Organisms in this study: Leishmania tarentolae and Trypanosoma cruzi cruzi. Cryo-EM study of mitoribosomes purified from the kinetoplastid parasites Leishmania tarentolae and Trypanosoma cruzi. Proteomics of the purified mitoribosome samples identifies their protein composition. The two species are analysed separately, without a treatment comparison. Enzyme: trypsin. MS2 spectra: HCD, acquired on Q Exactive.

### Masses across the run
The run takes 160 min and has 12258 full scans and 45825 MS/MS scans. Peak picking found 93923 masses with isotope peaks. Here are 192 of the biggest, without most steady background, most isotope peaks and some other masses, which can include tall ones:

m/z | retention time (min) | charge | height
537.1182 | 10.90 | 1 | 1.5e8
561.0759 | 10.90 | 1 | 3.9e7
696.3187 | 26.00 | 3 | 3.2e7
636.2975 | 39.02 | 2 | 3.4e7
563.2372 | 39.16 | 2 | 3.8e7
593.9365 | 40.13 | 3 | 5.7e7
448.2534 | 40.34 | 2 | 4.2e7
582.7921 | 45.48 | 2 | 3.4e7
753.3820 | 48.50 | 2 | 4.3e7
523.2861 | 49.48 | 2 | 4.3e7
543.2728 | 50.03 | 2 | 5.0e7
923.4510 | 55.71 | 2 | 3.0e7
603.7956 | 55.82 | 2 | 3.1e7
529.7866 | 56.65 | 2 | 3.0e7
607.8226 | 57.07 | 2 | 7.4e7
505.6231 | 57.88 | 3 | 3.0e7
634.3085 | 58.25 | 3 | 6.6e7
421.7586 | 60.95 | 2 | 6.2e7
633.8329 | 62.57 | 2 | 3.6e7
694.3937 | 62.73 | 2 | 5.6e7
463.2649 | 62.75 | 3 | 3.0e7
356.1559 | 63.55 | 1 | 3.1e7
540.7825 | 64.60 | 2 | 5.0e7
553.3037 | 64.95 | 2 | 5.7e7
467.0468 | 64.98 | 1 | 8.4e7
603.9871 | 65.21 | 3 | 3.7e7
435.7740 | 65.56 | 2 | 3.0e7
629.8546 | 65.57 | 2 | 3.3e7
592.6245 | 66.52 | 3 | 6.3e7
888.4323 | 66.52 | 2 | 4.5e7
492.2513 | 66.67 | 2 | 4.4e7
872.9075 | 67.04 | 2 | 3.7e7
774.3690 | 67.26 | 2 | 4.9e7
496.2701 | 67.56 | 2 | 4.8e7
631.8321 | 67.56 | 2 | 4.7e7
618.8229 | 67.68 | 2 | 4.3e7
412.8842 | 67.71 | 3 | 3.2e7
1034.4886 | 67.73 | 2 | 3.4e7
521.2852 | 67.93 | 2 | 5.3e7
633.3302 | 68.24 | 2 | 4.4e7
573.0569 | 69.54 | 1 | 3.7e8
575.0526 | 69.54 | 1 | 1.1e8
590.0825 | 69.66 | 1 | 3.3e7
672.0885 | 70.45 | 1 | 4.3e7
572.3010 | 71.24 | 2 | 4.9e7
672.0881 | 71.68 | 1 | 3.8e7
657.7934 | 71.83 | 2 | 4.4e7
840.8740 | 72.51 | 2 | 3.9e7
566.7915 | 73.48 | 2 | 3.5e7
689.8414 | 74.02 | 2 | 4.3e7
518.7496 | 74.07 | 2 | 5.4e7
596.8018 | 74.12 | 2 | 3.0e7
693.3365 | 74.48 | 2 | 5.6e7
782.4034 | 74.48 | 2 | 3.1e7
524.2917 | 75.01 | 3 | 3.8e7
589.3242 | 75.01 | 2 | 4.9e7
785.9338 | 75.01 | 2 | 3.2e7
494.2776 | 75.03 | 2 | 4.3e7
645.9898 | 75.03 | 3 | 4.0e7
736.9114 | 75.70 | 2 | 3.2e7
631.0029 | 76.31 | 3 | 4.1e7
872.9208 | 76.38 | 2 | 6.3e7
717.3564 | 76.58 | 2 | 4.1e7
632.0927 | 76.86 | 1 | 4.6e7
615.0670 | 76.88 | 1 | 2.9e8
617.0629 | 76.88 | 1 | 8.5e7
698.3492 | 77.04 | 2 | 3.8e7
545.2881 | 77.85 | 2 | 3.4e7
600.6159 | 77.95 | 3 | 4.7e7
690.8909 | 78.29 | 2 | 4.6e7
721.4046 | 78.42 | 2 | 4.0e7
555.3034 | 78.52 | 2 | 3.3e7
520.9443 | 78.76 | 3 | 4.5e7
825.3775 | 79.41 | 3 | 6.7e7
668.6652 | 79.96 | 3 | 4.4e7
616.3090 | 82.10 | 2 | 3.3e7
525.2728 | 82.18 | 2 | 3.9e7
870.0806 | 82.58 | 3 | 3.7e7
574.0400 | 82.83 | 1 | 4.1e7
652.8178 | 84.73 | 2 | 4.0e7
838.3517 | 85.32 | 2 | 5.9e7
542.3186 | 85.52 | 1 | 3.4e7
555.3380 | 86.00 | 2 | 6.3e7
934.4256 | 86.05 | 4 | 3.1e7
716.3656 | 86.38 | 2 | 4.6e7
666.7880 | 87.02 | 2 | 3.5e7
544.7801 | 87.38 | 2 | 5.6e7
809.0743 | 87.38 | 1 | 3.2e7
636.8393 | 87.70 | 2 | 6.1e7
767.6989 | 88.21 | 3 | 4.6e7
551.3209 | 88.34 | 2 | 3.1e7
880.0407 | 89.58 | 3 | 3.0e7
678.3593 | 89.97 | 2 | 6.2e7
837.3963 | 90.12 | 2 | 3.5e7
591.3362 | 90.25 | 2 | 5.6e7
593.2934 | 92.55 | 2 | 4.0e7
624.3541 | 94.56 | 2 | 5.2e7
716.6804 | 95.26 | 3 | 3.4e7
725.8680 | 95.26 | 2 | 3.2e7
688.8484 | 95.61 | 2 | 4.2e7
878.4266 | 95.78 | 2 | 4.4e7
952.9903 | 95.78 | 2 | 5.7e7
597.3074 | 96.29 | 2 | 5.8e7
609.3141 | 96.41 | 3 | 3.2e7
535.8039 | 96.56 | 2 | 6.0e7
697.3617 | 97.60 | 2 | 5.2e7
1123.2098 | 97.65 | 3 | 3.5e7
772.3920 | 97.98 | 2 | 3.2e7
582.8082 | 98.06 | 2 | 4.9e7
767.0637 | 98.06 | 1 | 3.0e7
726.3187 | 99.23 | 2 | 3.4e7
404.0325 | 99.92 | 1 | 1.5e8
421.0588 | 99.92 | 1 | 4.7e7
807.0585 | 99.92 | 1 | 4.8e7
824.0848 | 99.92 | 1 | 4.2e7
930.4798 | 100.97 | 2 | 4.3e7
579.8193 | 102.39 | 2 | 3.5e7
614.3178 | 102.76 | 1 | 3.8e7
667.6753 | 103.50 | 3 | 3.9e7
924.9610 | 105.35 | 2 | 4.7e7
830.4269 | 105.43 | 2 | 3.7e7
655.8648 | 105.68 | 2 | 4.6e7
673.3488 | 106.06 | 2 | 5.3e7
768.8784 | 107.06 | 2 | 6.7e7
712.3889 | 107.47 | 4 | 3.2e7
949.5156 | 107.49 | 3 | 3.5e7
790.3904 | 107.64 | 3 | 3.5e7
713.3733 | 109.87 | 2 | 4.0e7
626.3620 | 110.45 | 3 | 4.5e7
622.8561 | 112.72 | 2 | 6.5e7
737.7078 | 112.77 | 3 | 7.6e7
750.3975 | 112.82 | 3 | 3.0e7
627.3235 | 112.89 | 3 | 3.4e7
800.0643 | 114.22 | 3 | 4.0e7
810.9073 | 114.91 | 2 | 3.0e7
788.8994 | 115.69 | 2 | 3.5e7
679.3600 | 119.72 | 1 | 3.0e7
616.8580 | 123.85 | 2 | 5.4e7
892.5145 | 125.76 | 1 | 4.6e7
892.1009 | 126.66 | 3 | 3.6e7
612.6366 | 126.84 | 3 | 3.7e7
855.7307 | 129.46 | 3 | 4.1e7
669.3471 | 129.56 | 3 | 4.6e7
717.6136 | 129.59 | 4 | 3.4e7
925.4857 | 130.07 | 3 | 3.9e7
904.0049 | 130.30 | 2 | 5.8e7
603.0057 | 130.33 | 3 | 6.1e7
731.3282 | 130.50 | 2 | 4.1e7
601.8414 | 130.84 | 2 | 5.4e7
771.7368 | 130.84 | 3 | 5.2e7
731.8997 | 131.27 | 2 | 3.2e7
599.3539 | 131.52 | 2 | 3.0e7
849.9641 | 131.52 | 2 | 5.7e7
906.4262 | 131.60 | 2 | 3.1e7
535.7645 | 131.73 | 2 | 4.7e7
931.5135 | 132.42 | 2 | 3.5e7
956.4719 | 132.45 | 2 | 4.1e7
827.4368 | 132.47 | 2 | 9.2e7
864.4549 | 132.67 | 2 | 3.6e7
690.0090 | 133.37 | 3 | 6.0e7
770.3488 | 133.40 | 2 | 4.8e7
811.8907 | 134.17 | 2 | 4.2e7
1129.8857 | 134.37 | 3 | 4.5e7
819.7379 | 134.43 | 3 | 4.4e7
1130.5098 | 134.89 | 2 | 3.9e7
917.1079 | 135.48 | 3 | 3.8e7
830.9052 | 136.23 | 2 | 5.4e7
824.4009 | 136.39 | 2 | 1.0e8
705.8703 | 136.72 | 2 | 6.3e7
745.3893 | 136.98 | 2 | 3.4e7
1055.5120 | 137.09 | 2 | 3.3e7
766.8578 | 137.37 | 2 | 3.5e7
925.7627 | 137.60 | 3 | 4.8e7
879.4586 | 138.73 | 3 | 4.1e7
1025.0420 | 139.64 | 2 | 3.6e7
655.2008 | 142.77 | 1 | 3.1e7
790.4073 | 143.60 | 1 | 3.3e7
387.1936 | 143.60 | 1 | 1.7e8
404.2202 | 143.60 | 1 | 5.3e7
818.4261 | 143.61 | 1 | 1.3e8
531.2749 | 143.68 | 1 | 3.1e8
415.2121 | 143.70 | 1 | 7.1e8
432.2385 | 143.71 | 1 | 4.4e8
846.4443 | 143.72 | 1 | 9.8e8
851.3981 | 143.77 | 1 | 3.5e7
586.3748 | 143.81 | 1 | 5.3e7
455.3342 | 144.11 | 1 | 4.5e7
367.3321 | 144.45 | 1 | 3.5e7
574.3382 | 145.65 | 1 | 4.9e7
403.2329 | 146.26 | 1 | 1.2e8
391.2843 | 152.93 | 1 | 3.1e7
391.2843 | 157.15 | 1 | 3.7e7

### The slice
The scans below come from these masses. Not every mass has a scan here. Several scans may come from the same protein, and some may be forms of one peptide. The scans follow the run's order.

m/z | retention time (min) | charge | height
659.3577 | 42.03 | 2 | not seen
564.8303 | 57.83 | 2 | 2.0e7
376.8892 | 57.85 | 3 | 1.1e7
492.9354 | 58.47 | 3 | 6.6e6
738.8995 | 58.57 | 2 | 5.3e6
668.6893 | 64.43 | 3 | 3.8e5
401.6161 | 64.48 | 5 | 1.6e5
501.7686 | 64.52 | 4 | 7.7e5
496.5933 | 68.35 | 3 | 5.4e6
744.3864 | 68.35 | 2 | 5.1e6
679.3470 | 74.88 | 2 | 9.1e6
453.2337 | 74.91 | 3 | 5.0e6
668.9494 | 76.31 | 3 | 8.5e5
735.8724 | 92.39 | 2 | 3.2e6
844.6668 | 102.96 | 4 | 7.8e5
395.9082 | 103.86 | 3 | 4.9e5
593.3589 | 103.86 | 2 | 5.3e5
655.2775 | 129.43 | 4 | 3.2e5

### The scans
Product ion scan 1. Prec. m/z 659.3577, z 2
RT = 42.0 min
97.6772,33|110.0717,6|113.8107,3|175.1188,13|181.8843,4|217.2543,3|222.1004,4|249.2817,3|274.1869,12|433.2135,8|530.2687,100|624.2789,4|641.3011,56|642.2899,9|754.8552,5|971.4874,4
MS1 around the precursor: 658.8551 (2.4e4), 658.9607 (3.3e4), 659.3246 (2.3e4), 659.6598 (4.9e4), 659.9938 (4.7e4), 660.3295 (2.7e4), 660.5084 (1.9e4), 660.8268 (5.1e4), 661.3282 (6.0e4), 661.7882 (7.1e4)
Best match: no confident match

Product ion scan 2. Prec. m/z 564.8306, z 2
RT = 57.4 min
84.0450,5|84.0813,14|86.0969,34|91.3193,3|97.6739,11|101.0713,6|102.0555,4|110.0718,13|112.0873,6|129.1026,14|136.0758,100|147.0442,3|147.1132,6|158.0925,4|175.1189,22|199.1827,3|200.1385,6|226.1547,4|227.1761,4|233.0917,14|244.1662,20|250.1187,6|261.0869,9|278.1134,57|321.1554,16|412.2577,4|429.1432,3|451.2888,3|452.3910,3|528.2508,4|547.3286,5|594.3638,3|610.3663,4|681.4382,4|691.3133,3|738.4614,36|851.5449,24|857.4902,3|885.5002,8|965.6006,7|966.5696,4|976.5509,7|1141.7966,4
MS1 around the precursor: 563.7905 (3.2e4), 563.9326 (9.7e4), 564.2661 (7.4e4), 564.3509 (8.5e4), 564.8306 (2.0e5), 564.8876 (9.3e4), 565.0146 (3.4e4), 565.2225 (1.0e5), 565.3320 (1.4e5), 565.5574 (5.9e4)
Best match: YNIGLRPAPK
Match probability: 99%
Fragment assignments:
147.1132 → y1 +K
244.1662 → y2 +P
412.2577 → y4 +PA
681.4382 → y6 +LR
738.4614 → y7 +G
851.5449 → y8 +I
965.6006 → y9 +N
278.1134 → b2 +YN
885.5002 → b8
129.1026 → y1-H2O
226.1547 → y2-H2O
261.0869 → b2-NH3
250.1187 → a2
84.0813 → imm(K-NH3)
86.0969 → imm(L/I)
112.0873 → imm(R-NH3)
136.0758 → imm(Y)

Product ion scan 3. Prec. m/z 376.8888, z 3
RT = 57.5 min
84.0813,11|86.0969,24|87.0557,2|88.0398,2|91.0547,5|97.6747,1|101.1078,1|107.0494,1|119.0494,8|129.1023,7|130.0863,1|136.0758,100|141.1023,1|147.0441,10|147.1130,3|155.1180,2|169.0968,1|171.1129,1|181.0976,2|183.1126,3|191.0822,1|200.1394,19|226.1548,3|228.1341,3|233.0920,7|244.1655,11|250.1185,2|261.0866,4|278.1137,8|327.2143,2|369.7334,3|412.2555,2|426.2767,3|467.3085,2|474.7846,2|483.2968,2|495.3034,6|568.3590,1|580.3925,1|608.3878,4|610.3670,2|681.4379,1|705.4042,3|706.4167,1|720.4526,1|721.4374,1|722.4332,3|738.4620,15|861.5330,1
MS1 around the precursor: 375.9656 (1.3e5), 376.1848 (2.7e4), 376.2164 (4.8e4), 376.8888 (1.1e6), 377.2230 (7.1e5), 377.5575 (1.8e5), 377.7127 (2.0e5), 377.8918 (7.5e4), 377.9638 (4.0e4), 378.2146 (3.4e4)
Same neutral mass as scan 2, at another charge and at about the same time. The peaks in common include scan 2's b2, y1, y2, y4, y6 and y7.
Best match: YNIGLRPAPK
Match probability: 99%
Fragment assignments:
147.1130 → y1 +K
244.1655 → y2 +P
412.2555 → y4 +PA
568.3590 → y5 +R
681.4379 → y6 +L
738.4620 → y7 +G
369.7334 → y7^2
426.2767 → y8^2 +I
483.2968 → y9^2 +N
278.1137 → b2 +YN
129.1023 → y1-H2O
130.0863 → y1-NH3
226.1548 → y2-H2O
721.4374 → y7-NH3
474.7846 → y9-NH3^2
261.0866 → b2-NH3
250.1185 → a2
141.1023 → internal-PA-CO
169.0968 → internal-PA
171.1129 → internal-IG
200.1394 → internal-NI-CO
228.1341 → internal-NI
327.2143 → internal-GLR
84.0813 → imm(K-NH3)
86.0969 → imm(L/I)
87.0557 → imm(N)
101.1078 → imm(K)
136.0758 → imm(Y)

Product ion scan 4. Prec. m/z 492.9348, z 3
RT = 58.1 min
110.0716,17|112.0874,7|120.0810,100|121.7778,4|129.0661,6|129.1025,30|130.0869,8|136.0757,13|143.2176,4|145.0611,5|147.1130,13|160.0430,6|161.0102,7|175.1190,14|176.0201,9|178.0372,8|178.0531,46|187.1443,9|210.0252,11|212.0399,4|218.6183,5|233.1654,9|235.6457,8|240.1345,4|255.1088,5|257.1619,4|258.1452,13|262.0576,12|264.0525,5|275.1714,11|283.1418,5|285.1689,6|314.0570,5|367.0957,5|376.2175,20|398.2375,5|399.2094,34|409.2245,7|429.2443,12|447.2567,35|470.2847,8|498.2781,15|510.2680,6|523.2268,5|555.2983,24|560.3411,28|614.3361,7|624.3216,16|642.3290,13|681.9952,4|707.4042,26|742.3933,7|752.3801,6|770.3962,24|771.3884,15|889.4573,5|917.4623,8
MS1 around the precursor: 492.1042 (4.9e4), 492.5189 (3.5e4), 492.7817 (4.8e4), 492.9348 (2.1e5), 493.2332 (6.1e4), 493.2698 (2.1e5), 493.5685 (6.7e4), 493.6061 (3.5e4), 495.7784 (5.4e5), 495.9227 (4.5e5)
Best match: RQNVGSQFLATQK
Match probability: 99%
Fragment assignments:
147.1130 → y1 +K
275.1714 → y2 +Q
376.2175 → y3 +T
447.2567 → y4 +A
560.3411 → y5 +L
707.4042 → y6 +F
285.1689 → b2 +RQ
399.2094 → b3 +N
498.2781 → b4 +V
555.2983 → b5 +G
642.3290 → b6 +S
770.3962 → b7 +Q
917.4623 → b8 +F
129.1025 → y1-H2O
130.0869 → y1-NH3
257.1619 → y2-H2O
258.1452 → y2-NH3
429.2443 → y4-H2O
409.2245 → y7-H2O^2
624.3216 → b6-H2O
752.3801 → b7-H2O
470.2847 → a4
614.3361 → a6
742.3933 → a7
145.0611 → internal-GS
112.0874 → imm(R-NH3)
120.0810 → imm(F)

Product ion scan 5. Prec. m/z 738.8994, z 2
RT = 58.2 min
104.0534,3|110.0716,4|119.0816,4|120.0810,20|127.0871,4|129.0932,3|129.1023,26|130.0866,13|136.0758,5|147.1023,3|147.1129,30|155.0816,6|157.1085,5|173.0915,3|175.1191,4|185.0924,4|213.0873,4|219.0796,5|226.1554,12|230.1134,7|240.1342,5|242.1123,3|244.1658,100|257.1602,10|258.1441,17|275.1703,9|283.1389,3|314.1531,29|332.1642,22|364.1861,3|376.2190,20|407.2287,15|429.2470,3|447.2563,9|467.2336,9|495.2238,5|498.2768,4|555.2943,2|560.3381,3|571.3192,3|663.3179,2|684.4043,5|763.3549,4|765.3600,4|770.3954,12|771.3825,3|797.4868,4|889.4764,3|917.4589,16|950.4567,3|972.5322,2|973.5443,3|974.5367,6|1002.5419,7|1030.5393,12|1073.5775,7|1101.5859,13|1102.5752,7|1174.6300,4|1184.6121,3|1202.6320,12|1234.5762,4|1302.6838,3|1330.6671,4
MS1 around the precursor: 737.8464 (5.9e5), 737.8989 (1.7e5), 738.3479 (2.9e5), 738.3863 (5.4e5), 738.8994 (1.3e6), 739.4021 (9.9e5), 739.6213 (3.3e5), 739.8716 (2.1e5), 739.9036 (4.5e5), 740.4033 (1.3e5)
The same neutral mass as scan 4, in a different charge state and at about the same time. The peaks in common include scan 4's b5, b7, b8, y1, y2, y3, y4 and y5.
Best match: RQNVGSQFLATQK
Match probability: 99%
Fragment assignments:
147.1129 → y1 +K
275.1703 → y2 +Q
376.2190 → y3 +T
447.2563 → y4 +A
560.3381 → y5 +L
498.2768 → b4
555.2943 → b5 +G
770.3954 → b7 +SQ
917.4589 → b8 +F
1030.5393 → b9 +L
1101.5859 → b10 +A
1202.6320 → b11 +T
1330.6671 → b12 +Q
129.1023 → y1-H2O
130.0866 → y1-NH3
257.1602 → y2-H2O
258.1441 → y2-NH3
429.2470 → y4-H2O
1174.6300 → y11-H2O
1302.6838 → y12-H2O
1184.6121 → b11-H2O
1002.5419 → a9
1073.5775 → a10
120.0810 → imm(F)

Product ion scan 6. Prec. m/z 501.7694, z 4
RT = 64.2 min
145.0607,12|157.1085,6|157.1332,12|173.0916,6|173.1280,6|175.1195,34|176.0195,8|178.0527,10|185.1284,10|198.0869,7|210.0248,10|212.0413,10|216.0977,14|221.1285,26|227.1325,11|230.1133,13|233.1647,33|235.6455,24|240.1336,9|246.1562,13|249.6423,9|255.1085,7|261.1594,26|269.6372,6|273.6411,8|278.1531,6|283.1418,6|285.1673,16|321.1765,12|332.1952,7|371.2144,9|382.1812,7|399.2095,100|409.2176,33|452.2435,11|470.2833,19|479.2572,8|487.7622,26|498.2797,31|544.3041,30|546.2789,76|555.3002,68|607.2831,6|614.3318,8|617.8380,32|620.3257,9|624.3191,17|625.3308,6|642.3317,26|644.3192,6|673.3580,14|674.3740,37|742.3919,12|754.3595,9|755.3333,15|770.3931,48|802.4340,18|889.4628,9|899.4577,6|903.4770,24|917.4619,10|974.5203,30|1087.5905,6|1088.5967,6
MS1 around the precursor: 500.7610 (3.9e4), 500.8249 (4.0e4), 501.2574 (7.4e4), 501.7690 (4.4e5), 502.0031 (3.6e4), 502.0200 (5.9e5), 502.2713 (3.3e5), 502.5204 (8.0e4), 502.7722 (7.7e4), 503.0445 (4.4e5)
Against scan 5, this peptide measures about 527.26 Da heavier. Shared peaks include scan 5's b4, b5, b7 and b8. Shifted by that mass: scan 5's y1 to 674.3740 (y5 here), y2 to 802.4340 (y6 here), y3 to 903.4770 (y7 here), y4 to 974.5203 (y8 here), y5 to 1087.5905 (y9 here).
Best match: RQNVGSQFLATQKHYAR
Match probability: 99%
Fragment assignments:
175.1195 → y1 +R
246.1562 → y2 +A
409.2176 → y3 +Y
546.2789 → y4 +H
273.6411 → y4^2
674.3740 → y5 +K
802.4340 → y6 +Q
903.4770 → y7 +T
452.2435 → y7^2
974.5203 → y8 +A
487.7622 → y8^2
1087.5905 → y9 +L
544.3041 → y9^2
617.8380 → y10^2 +F
285.1673 → b2 +RQ
399.2095 → b3 +N
498.2797 → b4 +V
249.6423 → b4^2
555.3002 → b5 +G
278.1531 → b5^2
642.3317 → b6 +S
770.3931 → b7 +Q
917.4619 → b8 +F
157.1085 → y1-H2O
673.3580 → y11-NH3^2
382.1812 → b3-NH3
269.6372 → b5-NH3^2
624.3191 → b6-H2O
899.4577 → b8-H2O
371.2144 → a3
470.2833 → a4
742.3919 → a7
889.4628 → a8
145.0607 → internal-GS
157.1332 → internal-LA-CO
173.0916 → internal-AT
185.1284 → internal-LA
198.0869 → internal-SQ-H2O
216.0977 → internal-SQ
230.1133 → internal-TQ
233.1647 → internal-FL-CO
261.1594 → internal-FL
332.1952 → internal-FLA
1088.5967 → y9 M+1

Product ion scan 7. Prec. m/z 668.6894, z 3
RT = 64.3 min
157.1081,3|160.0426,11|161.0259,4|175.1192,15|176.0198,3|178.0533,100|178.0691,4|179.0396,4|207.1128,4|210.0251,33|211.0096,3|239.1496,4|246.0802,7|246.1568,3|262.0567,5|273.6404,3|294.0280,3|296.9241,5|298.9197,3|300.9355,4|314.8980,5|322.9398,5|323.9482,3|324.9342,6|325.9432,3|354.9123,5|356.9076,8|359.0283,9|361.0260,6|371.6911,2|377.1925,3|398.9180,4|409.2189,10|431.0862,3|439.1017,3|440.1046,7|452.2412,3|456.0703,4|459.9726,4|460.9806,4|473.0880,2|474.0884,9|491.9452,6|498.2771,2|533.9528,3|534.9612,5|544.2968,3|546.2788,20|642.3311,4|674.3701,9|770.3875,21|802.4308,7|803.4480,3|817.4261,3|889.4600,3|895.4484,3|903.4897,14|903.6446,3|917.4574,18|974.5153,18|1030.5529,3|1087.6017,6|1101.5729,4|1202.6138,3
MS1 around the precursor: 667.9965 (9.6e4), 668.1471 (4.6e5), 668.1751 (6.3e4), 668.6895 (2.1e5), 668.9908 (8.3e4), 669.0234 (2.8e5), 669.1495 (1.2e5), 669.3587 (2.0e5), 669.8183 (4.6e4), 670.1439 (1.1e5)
Same neutral mass as scan 6, in a different charge state and at about the same time. Recurring here: that scan's y4^2, y5, y6, y7, y7^2, y8, y9 and y9^2.
Best match: RQNVGSQFLATQKHYAR
Match probability: 99%
Fragment assignments:
175.1192 → y1 +R
246.1568 → y2 +A
409.2189 → y3 +Y
546.2788 → y4 +H
273.6404 → y4^2
674.3701 → y5 +K
802.4308 → y6 +Q
903.4897 → y7 +T
452.2412 → y7^2
974.5153 → y8 +A
1087.6017 → y9 +L
544.2968 → y9^2
498.2771 → b4
642.3311 → b6 +GS
770.3875 → b7 +Q
917.4574 → b8 +F
1030.5529 → b9 +L
1101.5729 → b10 +A
1202.6138 → b11 +T
157.1081 → y1-H2O
377.1925 → b7-NH3^2
889.4600 → a8

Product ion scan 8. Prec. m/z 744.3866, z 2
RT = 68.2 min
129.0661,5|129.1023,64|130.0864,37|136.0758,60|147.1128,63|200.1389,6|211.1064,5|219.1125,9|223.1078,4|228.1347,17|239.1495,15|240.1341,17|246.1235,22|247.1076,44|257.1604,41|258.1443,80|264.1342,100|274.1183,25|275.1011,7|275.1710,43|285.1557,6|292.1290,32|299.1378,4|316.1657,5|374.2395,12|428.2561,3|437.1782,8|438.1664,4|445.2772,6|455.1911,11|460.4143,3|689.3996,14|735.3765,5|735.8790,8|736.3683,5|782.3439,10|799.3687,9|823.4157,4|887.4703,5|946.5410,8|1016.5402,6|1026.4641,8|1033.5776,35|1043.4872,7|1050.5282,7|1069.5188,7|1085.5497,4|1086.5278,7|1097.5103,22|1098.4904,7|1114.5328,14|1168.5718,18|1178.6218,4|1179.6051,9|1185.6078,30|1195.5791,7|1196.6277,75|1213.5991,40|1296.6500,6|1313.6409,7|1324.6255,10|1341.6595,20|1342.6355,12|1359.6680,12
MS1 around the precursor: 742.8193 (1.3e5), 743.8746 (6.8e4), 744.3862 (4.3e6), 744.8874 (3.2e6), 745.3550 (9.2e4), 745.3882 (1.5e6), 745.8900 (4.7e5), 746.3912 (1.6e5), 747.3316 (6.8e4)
Best match: QYYSTRPFAVQK
Match probability: 99%
Fragment assignments:
147.1128 → y1 +K
275.1710 → y2 +Q
374.2395 → y3 +V
445.2772 → y4 +A
689.3996 → y6 +PF
946.5410 → y8 +TR
1033.5776 → y9 +S
292.1290 → b2 +QY
455.1911 → b3 +Y
799.3687 → b6 +STR
1043.4872 → b8 +PF
1114.5328 → b9 +A
1213.5991 → b10 +V
1341.6595 → b11 +Q
129.1023 → y1-H2O
130.0864 → y1-NH3
257.1604 → y2-H2O
258.1443 → y2-NH3
1178.6218 → y10-H2O
1179.6051 → y10-NH3
274.1183 → b2-H2O
275.1011 → b2-NH3
437.1782 → b3-H2O
438.1664 → b3-NH3
782.3439 → b6-NH3
1026.4641 → b8-NH3
1097.5103 → b9-NH3
1195.5791 → b10-H2O
1324.6255 → b11-NH3
264.1342 → a2
1185.6078 → a10
735.3765 → precursor-H2O^2
735.8790 → precursor-NH3^2
200.1389 → internal-VQ-CO
219.1125 → internal-FA
228.1347 → internal-VQ
316.1657 → internal-PFA
136.0758 → imm(Y)

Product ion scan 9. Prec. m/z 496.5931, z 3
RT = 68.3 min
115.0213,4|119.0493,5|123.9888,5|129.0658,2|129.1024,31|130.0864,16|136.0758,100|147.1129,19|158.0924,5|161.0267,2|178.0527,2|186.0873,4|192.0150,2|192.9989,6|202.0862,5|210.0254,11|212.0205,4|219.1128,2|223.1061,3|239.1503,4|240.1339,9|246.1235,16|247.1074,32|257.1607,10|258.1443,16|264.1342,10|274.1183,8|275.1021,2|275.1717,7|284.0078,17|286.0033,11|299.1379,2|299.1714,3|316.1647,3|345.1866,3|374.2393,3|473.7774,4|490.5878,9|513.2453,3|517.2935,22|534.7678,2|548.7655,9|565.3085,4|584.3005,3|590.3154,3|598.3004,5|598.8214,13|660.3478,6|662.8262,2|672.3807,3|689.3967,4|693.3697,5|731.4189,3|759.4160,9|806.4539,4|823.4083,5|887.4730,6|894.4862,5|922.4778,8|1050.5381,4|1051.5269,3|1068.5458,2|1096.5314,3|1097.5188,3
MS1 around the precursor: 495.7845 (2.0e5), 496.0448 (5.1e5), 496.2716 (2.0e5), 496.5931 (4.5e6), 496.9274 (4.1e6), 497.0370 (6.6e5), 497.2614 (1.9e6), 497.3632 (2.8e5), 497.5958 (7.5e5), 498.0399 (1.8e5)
Same neutral mass as scan 8, at another charge and at about the same time. Shared peaks include scan 8's y1, y2, y3 and y6.
Best match: QYYSTRPFAVQK
Match probability: 99%
Fragment assignments:
147.1129 → y1 +K
275.1717 → y2 +Q
374.2393 → y3 +V
689.3967 → y6 +PFA
473.7774 → y8^2 +TR
517.2935 → y9^2 +S
598.8214 → y10^2 +Y
129.1024 → y1-H2O
130.0864 → y1-NH3
257.1607 → y2-H2O
258.1443 → y2-NH3
590.3154 → y10-NH3^2
274.1183 → b2-H2O
275.1021 → b2-NH3
513.2453 → b8-H2O^2
1096.5314 → b9-H2O
548.7655 → b9-H2O^2
598.3004 → b10-H2O^2
662.8262 → b11-NH3^2
264.1342 → a2
490.5878 → precursor-H2O^3
219.1128 → internal-FA
299.1714 → internal-AVQ
316.1647 → internal-PFA
345.1866 → internal-STR
136.0758 → imm(Y)

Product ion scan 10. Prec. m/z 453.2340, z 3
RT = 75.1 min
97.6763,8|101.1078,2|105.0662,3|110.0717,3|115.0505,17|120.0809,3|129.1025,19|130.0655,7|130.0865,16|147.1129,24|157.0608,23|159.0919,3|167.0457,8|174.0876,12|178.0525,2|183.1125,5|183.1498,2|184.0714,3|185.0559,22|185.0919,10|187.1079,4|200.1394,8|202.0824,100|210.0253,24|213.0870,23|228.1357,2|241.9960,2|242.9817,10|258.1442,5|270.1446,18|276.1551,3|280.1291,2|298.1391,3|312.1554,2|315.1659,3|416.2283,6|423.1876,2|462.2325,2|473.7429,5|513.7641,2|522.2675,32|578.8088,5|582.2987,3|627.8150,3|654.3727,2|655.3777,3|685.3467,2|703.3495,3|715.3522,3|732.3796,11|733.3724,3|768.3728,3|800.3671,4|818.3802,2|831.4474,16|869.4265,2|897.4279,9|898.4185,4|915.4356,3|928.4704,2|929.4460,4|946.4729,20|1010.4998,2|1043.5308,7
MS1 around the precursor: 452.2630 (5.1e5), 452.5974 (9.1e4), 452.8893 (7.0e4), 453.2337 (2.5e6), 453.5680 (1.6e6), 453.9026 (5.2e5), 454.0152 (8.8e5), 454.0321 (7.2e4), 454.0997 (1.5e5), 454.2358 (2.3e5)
Best match: SNLPDVNRWEK
Match probability: 99%
Fragment assignments:
147.1129 → y1 +K
276.1551 → y2 +E
462.2325 → y3 +W
732.3796 → y5 +NR
831.4474 → y6 +V
416.2283 → y6^2
946.4729 → y7 +D
473.7429 → y7^2
1043.5308 → y8 +P
522.2675 → y8^2
578.8088 → y9^2 +L
202.0824 → b2 +SN
315.1659 → b3 +L
129.1025 → y1-H2O
130.0865 → y1-NH3
258.1442 → y2-H2O
130.0655 → y2-NH3^2
715.3522 → y5-NH3
928.4704 → y7-H2O
929.4460 → y7-NH3
184.0714 → b2-H2O
185.0559 → b2-NH3
298.1391 → b3-NH3
174.0876 → a2
185.0919 → internal-PD-CO
200.1394 → internal-NL-CO
213.0870 → internal-PD
228.1357 → internal-NL
312.1554 → internal-PDV
582.2987 → internal-PDVNR
101.1078 → imm(K)
159.0919 → imm(W)

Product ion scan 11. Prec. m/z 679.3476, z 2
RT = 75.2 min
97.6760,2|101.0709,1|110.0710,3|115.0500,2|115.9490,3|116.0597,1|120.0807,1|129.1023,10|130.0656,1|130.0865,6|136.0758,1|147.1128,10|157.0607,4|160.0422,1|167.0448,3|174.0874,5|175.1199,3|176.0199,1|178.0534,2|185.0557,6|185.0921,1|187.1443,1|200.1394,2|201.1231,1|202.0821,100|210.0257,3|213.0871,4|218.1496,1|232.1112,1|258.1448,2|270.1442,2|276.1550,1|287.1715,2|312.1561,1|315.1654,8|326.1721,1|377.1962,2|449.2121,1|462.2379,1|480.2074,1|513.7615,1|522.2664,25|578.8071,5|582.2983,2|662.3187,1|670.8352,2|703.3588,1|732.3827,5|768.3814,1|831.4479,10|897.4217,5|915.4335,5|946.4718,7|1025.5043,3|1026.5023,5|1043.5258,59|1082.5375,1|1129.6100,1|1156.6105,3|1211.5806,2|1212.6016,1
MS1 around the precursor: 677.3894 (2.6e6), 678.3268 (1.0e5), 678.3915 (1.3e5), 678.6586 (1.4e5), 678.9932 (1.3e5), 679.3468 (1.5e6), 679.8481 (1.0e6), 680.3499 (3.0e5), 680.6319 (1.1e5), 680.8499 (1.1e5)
Same neutral mass as scan 10, at another charge and at about the same time. Shared peaks include scan 10's y2, y3, y5, y6, y7, y8, y8^2 and y9^2.
Best match: SNLPDVNRWEK
Match probability: 99%
Fragment assignments:
147.1128 → y1 +K
276.1550 → y2 +E
462.2379 → y3 +W
732.3827 → y5 +NR
831.4479 → y6 +V
946.4718 → y7 +D
1043.5258 → y8 +P
522.2664 → y8^2
1156.6105 → y9 +L
578.8071 → y9^2
202.0821 → b2 +SN
315.1654 → b3 +L
1082.5375 → b9
1211.5806 → b10 +E
129.1023 → y1-H2O
130.0865 → y1-NH3
258.1448 → y2-H2O
1026.5023 → y8-NH3
185.0557 → b2-NH3
174.0874 → a2
287.1715 → a3
670.8352 → precursor-NH3^2
185.0921 → internal-PD-CO
213.0871 → internal-PD
312.1561 → internal-PDV
326.1721 → internal-LPD
582.2983 → internal-PDVNR
768.3814 → internal-PDVNRW

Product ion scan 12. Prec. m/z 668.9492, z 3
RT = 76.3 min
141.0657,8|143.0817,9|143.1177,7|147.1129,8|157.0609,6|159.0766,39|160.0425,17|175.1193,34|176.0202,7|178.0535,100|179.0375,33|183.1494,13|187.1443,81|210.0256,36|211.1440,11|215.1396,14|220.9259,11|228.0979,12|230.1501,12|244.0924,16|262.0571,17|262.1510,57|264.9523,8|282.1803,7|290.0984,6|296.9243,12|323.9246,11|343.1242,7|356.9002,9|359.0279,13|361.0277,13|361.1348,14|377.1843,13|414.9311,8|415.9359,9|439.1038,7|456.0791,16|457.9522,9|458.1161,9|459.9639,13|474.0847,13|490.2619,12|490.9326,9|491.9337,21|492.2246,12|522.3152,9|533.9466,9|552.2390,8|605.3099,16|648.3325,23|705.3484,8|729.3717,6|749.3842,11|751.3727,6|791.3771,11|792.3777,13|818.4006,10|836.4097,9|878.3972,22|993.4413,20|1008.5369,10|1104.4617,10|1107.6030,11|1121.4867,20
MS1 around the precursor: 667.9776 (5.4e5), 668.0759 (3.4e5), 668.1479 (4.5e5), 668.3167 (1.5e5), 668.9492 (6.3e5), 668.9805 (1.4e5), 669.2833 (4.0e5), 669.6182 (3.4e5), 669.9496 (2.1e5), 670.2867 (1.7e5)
Best match: unidentified

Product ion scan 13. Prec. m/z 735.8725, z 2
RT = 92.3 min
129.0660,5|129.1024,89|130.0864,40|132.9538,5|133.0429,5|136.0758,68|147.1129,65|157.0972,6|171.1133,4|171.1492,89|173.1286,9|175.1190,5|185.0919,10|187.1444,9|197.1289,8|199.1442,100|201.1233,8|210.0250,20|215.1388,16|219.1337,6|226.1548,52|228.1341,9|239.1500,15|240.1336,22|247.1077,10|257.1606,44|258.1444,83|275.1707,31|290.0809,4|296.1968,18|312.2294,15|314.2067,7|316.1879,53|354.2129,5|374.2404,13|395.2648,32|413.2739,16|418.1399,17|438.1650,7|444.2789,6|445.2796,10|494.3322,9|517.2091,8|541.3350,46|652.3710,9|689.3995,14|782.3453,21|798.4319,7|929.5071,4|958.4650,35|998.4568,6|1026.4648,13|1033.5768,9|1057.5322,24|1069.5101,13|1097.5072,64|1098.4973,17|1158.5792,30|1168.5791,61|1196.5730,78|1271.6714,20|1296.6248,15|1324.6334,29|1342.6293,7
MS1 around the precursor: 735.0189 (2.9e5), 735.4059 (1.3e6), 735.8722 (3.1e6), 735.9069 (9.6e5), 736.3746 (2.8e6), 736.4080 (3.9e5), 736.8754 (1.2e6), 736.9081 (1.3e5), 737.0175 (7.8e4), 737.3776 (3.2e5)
Relative to scan 9, the neutral mass is about 17.03 Da lighter. The peaks in common include that scan's y1, y2, y3 and y6.
Best match: (-17.03)-QYYSTRPFAVQK
Match probability: 99%
Fragment assignments:
147.1129 → y1 +K
275.1707 → y2 +Q
374.2404 → y3 +V
445.2796 → y4 +A
689.3995 → y6 +PF
1033.5768 → y9 +STR
438.1650 → b3 +(-17.03)-QYY
782.3453 → b6 +STR
1026.4648 → b8 +PF
1097.5072 → b9 +A
1196.5730 → b10 +V
1324.6334 → b11 +Q
129.1024 → y1-H2O
130.0864 → y1-NH3
257.1606 → y2-H2O
258.1444 → y2-NH3
247.1077 → a2
1069.5101 → a9
1168.5791 → a10
136.0758 → imm(Y)
Likely co-fragmented peptide: VVLTVC(+57.02)EQPKPSI (2+, m/z 735.41): b2 199.1442, y2 219.1337, b3 312.2294, y3 316.1879, b4 413.2739, y4 444.2789, y5 541.3350, y7 798.4319, y8 958.4650, y9 1057.5322, y10 1158.5792, y11 1271.6714

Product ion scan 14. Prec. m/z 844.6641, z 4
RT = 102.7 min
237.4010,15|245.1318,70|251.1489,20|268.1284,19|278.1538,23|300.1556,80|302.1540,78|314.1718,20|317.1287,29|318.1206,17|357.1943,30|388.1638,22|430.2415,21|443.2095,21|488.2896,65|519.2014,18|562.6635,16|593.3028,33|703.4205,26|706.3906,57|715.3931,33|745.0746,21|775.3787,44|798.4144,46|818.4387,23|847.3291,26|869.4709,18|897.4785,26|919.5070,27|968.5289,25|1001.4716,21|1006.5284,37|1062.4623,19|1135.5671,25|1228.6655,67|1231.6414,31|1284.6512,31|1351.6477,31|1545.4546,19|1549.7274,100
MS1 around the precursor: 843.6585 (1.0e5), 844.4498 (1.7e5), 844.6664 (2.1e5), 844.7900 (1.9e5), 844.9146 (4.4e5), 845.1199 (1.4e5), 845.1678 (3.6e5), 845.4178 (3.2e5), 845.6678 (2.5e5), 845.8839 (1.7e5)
Best match: none found

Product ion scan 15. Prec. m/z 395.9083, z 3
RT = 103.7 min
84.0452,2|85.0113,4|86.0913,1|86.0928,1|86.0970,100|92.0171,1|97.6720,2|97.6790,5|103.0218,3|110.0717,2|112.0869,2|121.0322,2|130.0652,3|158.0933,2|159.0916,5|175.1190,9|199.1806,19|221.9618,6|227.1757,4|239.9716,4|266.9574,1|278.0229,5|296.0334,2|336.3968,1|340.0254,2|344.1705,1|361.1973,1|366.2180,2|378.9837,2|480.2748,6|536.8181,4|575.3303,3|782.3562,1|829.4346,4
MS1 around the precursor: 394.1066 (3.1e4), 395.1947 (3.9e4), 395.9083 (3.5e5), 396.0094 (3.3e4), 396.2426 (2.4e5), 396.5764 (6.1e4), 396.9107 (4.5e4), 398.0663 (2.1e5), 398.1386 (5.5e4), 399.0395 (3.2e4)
Best match: ILLDRTLWR
Match probability: 99%
Fragment assignments:
175.1190 → y1 +R
361.1973 → y2 +W
575.3303 → y4 +TL
366.2180 → y5^2 +R
480.2748 → y7^2 +LD
536.8181 → y8^2 +L
227.1757 → b2 +IL
158.0933 → y1-NH3
344.1705 → y2-NH3
829.4346 → y6-NH3
199.1806 → a2
86.0970 → imm(L/I)
112.0869 → imm(R-NH3)
159.0916 → imm(W)

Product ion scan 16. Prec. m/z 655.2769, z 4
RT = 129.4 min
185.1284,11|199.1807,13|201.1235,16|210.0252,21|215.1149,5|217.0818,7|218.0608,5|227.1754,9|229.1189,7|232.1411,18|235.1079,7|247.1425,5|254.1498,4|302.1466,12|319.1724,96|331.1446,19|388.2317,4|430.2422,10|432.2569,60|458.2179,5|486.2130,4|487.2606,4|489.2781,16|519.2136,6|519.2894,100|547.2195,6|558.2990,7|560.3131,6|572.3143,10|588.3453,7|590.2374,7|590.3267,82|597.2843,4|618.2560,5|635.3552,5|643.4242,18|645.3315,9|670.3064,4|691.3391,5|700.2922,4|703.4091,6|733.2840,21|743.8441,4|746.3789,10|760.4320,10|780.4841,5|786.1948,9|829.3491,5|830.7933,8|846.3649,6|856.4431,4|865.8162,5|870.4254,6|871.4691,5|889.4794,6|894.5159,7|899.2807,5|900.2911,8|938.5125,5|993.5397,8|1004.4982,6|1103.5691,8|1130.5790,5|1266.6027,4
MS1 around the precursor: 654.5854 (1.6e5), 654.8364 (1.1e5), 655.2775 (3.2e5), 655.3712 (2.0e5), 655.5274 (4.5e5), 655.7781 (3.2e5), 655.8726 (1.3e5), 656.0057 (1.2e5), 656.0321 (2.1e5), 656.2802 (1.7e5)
Best match: unidentified

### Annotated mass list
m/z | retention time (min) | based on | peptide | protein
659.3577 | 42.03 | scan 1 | not assigned | -
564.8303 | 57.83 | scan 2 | YNIGLRPAPK | Ribosomal protein L22p/L17e (A0A640KFR6)
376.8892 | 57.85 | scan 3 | YNIGLRPAPK | Ribosomal protein L22p/L17e (A0A640KFR6)
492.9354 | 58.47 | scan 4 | RQNVGSQFLATQK | Ribosomal protein L22p/L17e (A0A640KFR6)
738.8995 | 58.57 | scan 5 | RQNVGSQFLATQK | Ribosomal protein L22p/L17e (A0A640KFR6)
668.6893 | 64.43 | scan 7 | RQNVGSQFLATQKHYAR | Ribosomal protein L22p/L17e (A0A640KFR6)
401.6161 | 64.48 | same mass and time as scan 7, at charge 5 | RQNVGSQFLATQKHYAR | Ribosomal protein L22p/L17e (A0A640KFR6)
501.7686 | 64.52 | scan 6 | RQNVGSQFLATQKHYAR | Ribosomal protein L22p/L17e (A0A640KFR6)
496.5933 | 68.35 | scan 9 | QYYSTRPFAVQK | Ribosomal protein L22p/L17e (A0A640KFR6)
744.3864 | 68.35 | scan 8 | QYYSTRPFAVQK | Ribosomal protein L22p/L17e (A0A640KFR6)
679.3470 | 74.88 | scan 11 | SNLPDVNRWEK | Ribosomal protein L22p/L17e (A0A640KFR6)
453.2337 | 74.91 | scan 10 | SNLPDVNRWEK | Ribosomal protein L22p/L17e (A0A640KFR6)
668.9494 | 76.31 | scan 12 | not assigned | -
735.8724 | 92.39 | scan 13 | (-17.03)-QYYSTRPFAVQK | Ribosomal protein L22p/L17e (A0A640KFR6)
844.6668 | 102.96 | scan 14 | not assigned | -
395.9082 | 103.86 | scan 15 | ILLDRTLWR | Ribosomal protein L22p/L17e (A0A640KFR6)
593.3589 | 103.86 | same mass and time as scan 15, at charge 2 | ILLDRTLWR | Ribosomal protein L22p/L17e (A0A640KFR6)
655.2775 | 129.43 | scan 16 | not assigned | -

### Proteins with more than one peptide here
- Scans 2, 3, 4, 5, 6, 7, 8, 9, 10, 11, 13 and 15: 6 peptides of Ribosomal protein L22p/L17e (LtaPh_2208300, A0A640KFR6). These scans cover residues 8-34, 41-52, 60-68 and 75-85 of its 279 residues.